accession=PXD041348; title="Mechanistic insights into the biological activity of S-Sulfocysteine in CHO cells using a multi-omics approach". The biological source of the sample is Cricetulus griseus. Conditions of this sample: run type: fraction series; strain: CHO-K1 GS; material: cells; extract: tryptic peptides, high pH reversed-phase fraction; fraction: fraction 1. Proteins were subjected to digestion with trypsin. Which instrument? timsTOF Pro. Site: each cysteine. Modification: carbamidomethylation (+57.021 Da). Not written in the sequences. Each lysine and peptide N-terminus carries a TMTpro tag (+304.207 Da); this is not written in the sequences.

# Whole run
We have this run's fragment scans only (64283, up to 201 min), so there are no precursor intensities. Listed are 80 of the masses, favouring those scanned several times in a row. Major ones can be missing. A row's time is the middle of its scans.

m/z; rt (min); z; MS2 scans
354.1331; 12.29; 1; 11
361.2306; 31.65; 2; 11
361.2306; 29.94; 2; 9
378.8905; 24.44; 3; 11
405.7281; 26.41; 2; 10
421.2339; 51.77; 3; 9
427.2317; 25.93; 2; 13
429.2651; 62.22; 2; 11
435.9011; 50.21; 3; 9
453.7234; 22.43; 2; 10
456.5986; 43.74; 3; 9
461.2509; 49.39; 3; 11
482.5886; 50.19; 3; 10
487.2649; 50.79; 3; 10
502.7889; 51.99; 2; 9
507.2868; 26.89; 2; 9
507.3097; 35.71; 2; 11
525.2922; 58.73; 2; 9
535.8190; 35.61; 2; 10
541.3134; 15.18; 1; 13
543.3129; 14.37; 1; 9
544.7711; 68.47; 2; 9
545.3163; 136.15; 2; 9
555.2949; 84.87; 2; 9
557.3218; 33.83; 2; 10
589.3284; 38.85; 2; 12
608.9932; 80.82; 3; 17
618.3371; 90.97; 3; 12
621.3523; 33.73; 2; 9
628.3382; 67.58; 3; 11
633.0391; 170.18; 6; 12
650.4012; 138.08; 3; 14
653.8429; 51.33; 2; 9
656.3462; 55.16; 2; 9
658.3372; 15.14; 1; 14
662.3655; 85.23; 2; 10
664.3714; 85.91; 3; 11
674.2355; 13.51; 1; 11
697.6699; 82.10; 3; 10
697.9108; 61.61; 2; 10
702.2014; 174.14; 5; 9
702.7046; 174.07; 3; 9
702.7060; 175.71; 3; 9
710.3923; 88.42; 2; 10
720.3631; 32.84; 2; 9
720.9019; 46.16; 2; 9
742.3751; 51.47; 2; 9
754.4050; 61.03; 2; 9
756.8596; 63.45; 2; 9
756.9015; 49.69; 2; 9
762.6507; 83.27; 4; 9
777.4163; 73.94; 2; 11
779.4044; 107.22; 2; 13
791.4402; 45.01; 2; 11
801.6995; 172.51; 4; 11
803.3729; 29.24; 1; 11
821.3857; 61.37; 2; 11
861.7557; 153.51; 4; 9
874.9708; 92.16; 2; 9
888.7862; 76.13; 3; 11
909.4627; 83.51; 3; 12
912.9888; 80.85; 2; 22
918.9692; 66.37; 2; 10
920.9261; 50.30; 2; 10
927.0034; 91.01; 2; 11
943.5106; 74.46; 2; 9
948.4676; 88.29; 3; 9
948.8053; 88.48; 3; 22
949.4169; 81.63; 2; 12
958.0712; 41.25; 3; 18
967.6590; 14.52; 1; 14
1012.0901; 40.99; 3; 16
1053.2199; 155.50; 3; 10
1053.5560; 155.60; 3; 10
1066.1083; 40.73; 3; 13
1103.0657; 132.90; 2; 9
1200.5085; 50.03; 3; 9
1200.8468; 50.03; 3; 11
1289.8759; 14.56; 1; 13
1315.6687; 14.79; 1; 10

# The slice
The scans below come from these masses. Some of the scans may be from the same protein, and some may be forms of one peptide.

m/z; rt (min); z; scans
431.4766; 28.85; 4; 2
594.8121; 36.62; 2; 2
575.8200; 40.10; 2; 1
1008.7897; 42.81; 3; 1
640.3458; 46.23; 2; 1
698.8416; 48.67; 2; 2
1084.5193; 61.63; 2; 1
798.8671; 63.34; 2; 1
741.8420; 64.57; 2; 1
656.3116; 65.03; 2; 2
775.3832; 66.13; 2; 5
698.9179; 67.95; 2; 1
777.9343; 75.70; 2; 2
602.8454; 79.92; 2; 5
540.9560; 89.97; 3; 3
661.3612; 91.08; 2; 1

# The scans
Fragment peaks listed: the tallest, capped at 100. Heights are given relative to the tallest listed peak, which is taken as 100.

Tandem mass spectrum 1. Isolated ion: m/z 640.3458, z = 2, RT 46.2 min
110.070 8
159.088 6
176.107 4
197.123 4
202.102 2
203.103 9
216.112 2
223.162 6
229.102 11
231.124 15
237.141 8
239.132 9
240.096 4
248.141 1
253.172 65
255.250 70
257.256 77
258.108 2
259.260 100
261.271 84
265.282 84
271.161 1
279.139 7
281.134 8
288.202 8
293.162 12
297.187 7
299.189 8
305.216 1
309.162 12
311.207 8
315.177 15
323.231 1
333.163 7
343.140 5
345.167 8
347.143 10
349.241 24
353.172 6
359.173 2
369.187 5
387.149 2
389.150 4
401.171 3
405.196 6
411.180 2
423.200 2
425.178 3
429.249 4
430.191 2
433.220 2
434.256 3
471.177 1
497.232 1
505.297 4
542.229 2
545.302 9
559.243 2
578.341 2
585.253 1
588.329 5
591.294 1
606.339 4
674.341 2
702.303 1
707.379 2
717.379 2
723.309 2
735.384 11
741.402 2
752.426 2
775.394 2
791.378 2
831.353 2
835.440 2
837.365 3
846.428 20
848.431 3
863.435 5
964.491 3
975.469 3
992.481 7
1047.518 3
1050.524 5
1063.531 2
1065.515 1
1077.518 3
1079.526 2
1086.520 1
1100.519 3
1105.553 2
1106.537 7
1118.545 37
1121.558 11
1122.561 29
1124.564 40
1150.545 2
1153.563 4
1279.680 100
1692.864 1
Shortlist:
- EATEQEIR | 90%
Fragment matches: 288.202 y2, 545.302 y4, 674.341 y5, 775.394 y6, 846.428 y7, 434.256 b1, 505.297 b2, 606.339 b3, 735.384 b4, 863.435 b5, 992.481 b6, 1105.553 b7, 588.329 b3-H2O, 717.379 b4-H2O, 975.469 b6-NH3, 578.341 a3, 835.440 a5, 964.491 a6, 1279.680 prec

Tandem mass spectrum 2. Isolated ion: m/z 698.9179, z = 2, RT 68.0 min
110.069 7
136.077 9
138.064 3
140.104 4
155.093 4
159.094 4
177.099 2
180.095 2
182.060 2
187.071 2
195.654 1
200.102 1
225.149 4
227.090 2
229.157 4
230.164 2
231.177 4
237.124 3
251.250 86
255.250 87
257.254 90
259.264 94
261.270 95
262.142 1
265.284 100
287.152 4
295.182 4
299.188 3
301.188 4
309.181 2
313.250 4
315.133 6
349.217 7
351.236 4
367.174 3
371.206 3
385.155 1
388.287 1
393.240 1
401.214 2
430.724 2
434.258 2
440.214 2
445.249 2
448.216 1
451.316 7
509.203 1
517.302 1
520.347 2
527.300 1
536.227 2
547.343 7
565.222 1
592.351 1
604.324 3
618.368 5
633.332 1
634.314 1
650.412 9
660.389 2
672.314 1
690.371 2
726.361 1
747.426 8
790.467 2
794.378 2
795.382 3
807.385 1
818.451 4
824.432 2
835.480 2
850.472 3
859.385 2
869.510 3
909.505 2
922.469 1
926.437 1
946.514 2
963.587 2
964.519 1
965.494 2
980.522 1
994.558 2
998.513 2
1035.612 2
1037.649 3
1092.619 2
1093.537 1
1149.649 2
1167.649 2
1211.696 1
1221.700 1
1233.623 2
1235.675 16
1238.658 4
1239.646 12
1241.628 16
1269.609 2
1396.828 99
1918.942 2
Shortlist:
- ELAEAQK | 90%
Fragment matches: 451.316 y1, 650.412 y3, 963.587 y6, 434.258 b1, 547.343 b2, 618.368 b3, 747.426 b4, 818.451 b5, 946.514 b6, 1396.828 prec

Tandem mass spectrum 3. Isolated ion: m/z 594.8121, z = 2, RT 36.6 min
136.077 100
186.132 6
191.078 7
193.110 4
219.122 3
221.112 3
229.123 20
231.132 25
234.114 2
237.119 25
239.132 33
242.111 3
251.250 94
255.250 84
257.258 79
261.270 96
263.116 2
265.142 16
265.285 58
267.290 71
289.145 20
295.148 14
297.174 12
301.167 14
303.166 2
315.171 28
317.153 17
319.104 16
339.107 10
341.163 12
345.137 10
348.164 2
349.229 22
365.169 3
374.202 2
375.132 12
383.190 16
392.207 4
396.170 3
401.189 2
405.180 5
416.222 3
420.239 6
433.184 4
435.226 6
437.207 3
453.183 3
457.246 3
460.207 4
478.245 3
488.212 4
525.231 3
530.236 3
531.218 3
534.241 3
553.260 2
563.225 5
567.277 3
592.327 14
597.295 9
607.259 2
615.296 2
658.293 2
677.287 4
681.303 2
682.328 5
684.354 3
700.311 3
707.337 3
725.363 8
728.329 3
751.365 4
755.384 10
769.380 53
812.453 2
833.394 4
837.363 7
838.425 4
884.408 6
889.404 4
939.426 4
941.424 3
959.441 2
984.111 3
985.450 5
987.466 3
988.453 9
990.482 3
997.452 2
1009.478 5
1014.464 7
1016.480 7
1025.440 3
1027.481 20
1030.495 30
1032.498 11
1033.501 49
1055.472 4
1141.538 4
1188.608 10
Shortlist:
- DATYTSAR | 85%
Fragment matches: 597.295 y5, 769.380 y7, 420.239 b1, 592.327 b3, 755.384 b4, 416.222 y4-H2O, 341.163 y6-NH3²⁺, 751.365 y7-H2O, 838.425 b5-H2O, 1188.608 prec, 136.077 immonium Y

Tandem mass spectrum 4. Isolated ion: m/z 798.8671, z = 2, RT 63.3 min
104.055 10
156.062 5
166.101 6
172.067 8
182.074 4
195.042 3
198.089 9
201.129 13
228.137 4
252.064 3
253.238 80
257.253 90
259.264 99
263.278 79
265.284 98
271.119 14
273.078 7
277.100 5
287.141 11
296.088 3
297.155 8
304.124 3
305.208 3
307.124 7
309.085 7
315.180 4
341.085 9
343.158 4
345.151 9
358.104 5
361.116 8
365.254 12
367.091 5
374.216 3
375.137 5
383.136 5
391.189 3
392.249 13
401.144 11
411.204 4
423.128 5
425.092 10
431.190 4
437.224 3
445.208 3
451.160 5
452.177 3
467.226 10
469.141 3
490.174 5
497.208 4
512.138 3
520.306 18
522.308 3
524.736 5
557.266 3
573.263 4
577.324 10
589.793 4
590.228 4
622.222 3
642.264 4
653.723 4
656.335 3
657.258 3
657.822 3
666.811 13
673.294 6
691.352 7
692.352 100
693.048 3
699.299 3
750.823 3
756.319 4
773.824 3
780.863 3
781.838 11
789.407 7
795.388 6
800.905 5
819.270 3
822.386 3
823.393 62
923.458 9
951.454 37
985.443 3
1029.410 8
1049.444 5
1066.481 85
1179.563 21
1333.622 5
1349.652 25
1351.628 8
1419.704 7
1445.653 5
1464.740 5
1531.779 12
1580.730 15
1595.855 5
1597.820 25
Shortlist:
- SQGDMQDLNGNN | 99%
Fragment matches: 304.124 y3, 392.249 b1, 520.306 b2, 577.324 b3, 692.352 b4, 823.393 b5, 951.454 b6, 1066.481 b7, 1179.563 b8, 401.144 y4-NH3, 756.319 y7-H2O, 1049.444 b7-NH3, 923.458 a6, 104.055 immonium M

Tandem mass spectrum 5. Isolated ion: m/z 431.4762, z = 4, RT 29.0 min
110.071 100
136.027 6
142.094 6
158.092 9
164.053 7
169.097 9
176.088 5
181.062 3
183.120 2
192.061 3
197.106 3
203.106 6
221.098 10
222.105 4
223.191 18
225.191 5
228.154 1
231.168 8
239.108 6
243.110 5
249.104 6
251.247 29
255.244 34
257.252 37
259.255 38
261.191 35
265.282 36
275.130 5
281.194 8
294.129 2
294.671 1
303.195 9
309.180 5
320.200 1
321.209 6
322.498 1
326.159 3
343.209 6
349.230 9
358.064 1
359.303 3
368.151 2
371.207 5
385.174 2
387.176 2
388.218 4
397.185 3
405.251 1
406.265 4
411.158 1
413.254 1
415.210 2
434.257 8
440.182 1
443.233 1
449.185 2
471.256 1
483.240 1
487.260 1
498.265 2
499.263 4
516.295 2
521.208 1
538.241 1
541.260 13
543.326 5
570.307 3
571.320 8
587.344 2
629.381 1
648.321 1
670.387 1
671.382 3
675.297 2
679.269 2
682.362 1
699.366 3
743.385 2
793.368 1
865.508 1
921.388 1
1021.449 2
Shortlist:
- EHQHEEIQNVR | 99%
Fragment matches: 516.295 y4, 629.381 y5, 434.257 b1, 571.320 b2, 699.366 b3, 483.240 b5²⁺, 322.498 b5³⁺, 158.092 y1-NH3, 371.207 y3-NH3, 499.263 y4-NH3, 406.265 a1, 543.326 a2, 671.382 a3, 110.071 immonium H

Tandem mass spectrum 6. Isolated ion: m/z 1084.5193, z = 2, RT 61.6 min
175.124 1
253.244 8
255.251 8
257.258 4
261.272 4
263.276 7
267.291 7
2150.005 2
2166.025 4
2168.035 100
Shortlist:
- SQGDMQDLNGNNQSVTR | 60%
Fragment matches: 2168.035 prec

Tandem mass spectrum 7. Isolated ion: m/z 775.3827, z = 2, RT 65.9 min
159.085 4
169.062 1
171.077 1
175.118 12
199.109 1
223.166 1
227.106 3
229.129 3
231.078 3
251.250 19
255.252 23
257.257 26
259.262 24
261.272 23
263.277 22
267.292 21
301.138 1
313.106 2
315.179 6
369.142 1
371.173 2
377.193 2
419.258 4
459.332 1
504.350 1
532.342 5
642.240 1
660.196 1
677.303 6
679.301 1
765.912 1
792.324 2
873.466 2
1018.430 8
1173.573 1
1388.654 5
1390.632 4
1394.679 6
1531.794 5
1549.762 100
Shortlist:
- NIPEDNADMAR | 90%
Fragment matches: 175.118 y1, 377.193 y3, 677.303 y6, 792.324 y7, 1018.430 y9, 419.258 b1, 532.342 b2, 873.466 b5, 1173.573 b8, 229.129 y2-NH3, 504.350 a2, 1549.762 prec

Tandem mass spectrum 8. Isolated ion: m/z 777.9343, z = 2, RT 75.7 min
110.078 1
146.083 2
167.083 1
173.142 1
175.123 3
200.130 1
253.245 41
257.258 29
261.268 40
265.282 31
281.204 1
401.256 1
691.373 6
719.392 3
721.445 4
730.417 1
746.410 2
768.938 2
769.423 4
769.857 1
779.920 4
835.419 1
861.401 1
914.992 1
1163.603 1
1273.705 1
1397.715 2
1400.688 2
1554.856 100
Shortlist: no confident match

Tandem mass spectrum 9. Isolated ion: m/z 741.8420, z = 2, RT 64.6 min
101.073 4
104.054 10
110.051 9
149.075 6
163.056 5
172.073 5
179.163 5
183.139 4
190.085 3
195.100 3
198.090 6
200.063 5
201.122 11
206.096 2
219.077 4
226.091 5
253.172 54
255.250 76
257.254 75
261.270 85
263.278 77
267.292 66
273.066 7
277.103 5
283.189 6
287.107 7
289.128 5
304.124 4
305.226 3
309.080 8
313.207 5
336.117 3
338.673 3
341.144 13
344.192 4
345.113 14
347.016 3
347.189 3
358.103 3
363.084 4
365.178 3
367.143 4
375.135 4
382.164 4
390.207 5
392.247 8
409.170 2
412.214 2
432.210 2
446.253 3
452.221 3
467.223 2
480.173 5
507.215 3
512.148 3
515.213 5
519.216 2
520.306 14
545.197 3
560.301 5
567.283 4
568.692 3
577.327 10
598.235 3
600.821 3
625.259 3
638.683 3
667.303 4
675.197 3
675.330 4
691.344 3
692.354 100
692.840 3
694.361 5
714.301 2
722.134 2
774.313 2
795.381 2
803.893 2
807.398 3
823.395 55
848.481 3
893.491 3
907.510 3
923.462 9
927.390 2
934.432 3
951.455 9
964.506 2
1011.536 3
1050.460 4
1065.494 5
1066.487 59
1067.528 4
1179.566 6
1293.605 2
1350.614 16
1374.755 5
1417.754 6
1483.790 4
Relative to scan 4, this peptide measures about 114.05 Da lighter. The peaks in common include that scan's b1, b2, b3, b4, b5, b6, b7 and b8.
Shortlist:
- SQGDMQDLNGN | 99%
Fragment matches: 190.085 y2, 304.124 y3, 392.247 b1, 520.306 b2, 577.327 b3, 692.354 b4, 823.395 b5, 951.455 b6, 1066.487 b7, 1179.566 b8, 1293.605 b9, 172.073 y2-H2O, 515.213 y5-NH3, 774.313 y7-NH3, 560.301 b3-NH3, 675.330 b4-NH3, 934.432 b6-NH3, 923.462 a6, 375.135 int DMQ, 104.054 immonium M

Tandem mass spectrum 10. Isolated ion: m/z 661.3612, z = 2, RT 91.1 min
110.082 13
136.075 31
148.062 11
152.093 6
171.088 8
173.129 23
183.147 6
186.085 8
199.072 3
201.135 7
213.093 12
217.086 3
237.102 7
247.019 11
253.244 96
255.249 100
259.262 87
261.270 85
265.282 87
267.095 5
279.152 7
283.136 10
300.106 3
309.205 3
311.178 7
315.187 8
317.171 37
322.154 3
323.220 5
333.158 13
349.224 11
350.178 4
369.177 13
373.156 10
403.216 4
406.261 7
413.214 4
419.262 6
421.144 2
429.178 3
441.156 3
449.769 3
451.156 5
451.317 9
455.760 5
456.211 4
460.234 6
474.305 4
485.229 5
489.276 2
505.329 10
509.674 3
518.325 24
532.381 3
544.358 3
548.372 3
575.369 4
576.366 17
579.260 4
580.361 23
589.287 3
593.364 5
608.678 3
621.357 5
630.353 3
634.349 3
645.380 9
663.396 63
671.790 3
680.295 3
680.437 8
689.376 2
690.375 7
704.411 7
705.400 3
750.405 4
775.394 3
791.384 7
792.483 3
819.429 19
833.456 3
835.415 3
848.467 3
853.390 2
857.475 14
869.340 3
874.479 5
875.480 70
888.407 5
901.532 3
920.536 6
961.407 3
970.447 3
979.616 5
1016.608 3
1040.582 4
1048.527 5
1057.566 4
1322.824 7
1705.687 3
Shortlist:
- TVASPDVTVE | 98%
Fragment matches: 148.062 y1, 406.261 b1, 505.329 b2, 576.366 b3, 663.396 b4, 875.480 b6, 857.475 b6-H2O, 548.372 a3

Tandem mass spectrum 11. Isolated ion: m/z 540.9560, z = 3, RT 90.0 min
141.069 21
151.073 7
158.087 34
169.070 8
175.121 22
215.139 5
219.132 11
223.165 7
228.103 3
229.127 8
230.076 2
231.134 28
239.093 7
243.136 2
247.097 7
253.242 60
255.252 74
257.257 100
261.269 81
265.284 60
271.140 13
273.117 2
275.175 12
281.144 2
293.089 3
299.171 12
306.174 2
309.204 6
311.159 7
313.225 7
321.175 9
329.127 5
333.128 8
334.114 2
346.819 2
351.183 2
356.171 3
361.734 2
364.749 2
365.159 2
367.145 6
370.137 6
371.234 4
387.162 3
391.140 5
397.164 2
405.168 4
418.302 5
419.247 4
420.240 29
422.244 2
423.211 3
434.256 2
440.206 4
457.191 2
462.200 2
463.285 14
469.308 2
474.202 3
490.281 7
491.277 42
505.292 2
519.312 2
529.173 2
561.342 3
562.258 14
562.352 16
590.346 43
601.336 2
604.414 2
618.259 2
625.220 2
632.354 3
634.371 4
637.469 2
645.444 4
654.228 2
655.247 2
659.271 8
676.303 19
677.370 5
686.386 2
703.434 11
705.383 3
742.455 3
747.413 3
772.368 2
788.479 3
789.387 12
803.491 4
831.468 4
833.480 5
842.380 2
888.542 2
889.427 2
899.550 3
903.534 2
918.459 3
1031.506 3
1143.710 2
Shortlist:
- DAVLELNASNDR | 99%
Fragment matches: 175.121 y1, 562.258 y5, 676.303 y6, 789.387 y7, 1031.506 y9, 420.240 b1, 491.277 b2, 590.346 b3, 703.434 b4, 273.117 y2-NH3, 387.162 y3-NH3, 474.202 y4-NH3, 659.271 y6-NH3, 772.368 y7-NH3, 463.285 a2, 562.352 a3, 299.171 int LNA

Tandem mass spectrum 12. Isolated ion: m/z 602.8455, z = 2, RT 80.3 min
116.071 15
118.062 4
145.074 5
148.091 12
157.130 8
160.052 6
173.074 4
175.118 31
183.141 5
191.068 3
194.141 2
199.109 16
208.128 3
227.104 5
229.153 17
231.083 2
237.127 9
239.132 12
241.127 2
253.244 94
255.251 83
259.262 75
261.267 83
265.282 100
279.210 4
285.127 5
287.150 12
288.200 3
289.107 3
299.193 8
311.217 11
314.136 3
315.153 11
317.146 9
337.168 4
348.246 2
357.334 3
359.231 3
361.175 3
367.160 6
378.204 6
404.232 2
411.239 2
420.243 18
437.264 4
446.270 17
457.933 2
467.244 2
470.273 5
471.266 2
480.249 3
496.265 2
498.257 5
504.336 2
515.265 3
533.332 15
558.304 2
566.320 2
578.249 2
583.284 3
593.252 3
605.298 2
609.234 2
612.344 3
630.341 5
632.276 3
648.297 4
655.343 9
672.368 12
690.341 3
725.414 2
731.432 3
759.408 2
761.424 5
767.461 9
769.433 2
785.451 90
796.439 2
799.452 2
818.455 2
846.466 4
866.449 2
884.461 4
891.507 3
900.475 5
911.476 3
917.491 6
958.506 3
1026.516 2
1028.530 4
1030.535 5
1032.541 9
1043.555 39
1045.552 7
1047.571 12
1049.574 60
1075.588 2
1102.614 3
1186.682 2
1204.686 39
Shortlist:
- DLPESALR | 98%
Fragment matches: 175.118 y1, 288.200 y2, 446.270 y4, 672.368 y6, 785.451 y7, 420.243 b1, 533.332 b2, 759.408 b4, 846.466 b5, 917.491 b6, 655.343 y6-NH3, 818.455 a5, 1204.686 prec

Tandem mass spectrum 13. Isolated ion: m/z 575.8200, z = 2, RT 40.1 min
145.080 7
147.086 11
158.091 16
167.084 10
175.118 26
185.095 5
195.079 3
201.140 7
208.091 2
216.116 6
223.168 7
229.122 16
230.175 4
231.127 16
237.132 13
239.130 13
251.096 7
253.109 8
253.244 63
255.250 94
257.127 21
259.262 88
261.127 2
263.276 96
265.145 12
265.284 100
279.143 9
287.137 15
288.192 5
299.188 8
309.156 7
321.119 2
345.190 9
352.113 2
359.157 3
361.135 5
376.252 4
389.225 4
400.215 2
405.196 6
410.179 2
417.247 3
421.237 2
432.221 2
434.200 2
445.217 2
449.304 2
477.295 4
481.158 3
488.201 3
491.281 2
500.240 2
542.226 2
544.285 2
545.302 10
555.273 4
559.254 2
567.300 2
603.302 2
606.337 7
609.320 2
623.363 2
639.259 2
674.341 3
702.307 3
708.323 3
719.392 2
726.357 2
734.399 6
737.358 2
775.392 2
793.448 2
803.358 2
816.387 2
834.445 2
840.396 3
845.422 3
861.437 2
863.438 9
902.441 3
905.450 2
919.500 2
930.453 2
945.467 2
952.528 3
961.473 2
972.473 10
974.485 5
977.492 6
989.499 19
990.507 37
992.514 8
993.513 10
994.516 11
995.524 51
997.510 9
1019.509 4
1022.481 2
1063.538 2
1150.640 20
Against scan 1, this peptide measures about 129.05 Da lighter. Recurring here: scan 1's y4, y5 and y6. Moved by the same mass: scan 1's b2 to 376.252 (b1 here), b3 to 477.295 (b2 here), b4 to 606.337 (b3 here), b5 to 734.399 (b4 here), b6 to 863.438 (b5 here).
Shortlist:
- ATEQEIR | 85%
Fragment matches: 175.118 y1, 417.247 y3, 545.302 y4, 674.341 y5, 775.392 y6, 376.252 b1, 477.295 b2, 606.337 b3, 734.399 b4, 863.438 b5, 158.091 y1-NH3, 400.215 y3-NH3, 845.422 b5-H2O, 449.304 a2, 567.300 prec-NH3²⁺, 1150.640 prec

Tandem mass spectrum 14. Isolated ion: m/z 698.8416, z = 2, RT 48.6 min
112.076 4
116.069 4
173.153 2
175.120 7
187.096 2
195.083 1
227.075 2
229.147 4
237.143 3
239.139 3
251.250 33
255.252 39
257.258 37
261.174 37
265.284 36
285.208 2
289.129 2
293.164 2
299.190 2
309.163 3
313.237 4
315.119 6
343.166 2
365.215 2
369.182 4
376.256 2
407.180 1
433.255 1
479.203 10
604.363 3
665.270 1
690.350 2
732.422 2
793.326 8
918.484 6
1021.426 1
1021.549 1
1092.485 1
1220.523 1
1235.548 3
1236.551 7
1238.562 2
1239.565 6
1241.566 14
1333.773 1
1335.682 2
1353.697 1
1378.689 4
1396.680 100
Shortlist:
- ALDQADSGCR | 90%
Fragment matches: 175.120 y1, 479.203 y4, 665.270 y6, 793.326 y7, 1021.426 y9, 376.256 b1, 604.363 b3, 732.422 b4, 918.484 b6, 1396.680 prec

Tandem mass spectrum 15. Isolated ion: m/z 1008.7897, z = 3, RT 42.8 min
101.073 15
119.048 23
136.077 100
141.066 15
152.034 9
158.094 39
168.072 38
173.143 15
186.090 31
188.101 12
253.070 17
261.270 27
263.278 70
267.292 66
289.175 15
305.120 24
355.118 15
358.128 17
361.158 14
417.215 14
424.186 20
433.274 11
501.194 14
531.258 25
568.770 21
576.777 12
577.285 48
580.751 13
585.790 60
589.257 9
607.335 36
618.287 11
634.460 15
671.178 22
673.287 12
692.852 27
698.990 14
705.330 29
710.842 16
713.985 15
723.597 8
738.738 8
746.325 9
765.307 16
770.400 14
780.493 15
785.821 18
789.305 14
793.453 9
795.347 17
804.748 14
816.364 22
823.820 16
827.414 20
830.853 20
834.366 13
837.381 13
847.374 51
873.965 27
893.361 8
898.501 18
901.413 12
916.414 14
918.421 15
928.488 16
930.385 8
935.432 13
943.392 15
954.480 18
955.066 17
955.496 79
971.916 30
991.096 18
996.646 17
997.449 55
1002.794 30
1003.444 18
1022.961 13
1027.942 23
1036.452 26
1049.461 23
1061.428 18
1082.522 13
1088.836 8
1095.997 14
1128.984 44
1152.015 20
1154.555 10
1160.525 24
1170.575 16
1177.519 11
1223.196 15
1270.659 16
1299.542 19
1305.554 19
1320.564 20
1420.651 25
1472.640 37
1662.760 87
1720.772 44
Shortlist:
- QSSYGQQSYSNQGQQNTESSGGQGGR | 99%
Fragment matches: 417.215 y4, 531.258 y6, 618.287 y7, 705.330 y8, 834.366 y9, 935.432 y10, 1049.461 y11, 1177.519 y12, 589.257 y12²⁺, 1305.554 y13, 433.274 b1, 607.335 b3, 770.400 b4, 827.414 b5, 955.496 b6, 1170.575 b8, 1420.651 b10, 1662.760 b12, 158.094 y1-NH3, 816.364 y9-H2O, 580.751 y12-NH3²⁺, 673.287 y14-NH3²⁺, 1472.640 y15-H2O, 837.381 y17-H2O²⁺, 1002.794 prec-H2O³⁺, 136.077 immonium Y

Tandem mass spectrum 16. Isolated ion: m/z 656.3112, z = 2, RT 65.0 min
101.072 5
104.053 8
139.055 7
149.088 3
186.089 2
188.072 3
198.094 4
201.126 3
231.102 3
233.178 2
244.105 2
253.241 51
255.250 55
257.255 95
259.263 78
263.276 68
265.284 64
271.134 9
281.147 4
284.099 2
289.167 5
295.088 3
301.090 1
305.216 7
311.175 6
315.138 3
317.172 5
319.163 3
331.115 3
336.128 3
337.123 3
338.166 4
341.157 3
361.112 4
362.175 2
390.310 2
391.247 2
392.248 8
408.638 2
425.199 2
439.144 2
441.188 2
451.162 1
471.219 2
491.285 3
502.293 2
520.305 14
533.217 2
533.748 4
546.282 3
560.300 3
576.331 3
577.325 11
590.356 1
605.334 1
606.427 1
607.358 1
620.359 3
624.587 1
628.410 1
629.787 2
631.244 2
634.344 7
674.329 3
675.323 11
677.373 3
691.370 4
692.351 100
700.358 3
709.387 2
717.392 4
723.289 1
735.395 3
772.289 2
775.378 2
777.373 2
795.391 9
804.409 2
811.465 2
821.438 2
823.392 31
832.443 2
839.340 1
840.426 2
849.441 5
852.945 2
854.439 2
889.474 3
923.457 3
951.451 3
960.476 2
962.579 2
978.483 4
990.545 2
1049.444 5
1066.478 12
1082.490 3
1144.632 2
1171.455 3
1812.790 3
Against scan 9, the neutral mass is about 171.06 Da lighter. The peaks in common include scan 9's b1, b2, b3, b4, b5, b6 and b7.
Shortlist:
- SQGDMQDLN | 98%
Fragment matches: 392.248 b1, 520.305 b2, 577.325 b3, 692.351 b4, 823.392 b5, 951.451 b6, 1066.478 b7, 471.219 y4-H2O, 502.293 b2-H2O, 560.300 b3-NH3, 675.323 b4-NH3, 1049.444 b7-NH3, 923.457 a6, 101.072 immonium Q, 104.053 immonium M, 305.216 whole tag

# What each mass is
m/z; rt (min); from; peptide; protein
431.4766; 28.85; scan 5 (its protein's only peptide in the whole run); EHQHEEIQNVR; Atl3 (rests on one peptide)
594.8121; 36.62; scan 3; DATYTSAR; Mcm7
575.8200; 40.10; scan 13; ATEQEIR; RNA binding motif protein 4 (G3I4K9)
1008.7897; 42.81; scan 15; QSSYGQQSYSNQGQQNTESSGGQGGR; TATA-binding protein-associated factor 2N-like protein (A0A061I2P9)
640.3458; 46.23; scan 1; EATEQEIR; RNA binding motif protein 4 (G3I4K9)
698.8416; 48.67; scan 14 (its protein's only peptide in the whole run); ALDQADSGCR; Mief1 (rests on one peptide)
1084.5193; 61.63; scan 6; SQGDMQDLNGNNQSVTR (uncertain); Signal transducer and activator of transcription (G3HLW9), if the peptide is right
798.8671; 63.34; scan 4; SQGDMQDLNGNN; Signal transducer and activator of transcription (G3HLW9)
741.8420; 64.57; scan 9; SQGDMQDLNGN; Signal transducer and activator of transcription (G3HLW9)
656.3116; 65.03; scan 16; SQGDMQDLN; Signal transducer and activator of transcription (G3HLW9)
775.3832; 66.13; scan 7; NIPEDNADMAR; Atic
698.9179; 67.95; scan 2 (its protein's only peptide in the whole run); ELAEAQK; Bccip (rests on one peptide)
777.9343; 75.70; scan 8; no label; -
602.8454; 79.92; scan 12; DLPESALR; Atic
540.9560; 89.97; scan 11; DAVLELNASNDR; Rfc2
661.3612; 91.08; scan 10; TVASPDVTVE; Atic

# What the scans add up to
- Scans 1 and 13: 2 peptides of RNA binding motif protein 4 (H671_3g10081, G3I4K9). These scans cover residues 12-19 of its 360 residues.
- Scans 4, 9 and 16: 3 peptides of Signal transducer and activator of transcription (I79_011713, G3HLW9). These scans cover residues 181-192 of its 770 residues. Scan 6 may belong here too.
- Scans 7, 10 and 12: 3 peptides of Bifunctional purine biosynthesis protein ATIC (Atic, G3I1V4). These scans cover residues 80-90, 109-118 and 409-416 of its 592 residues.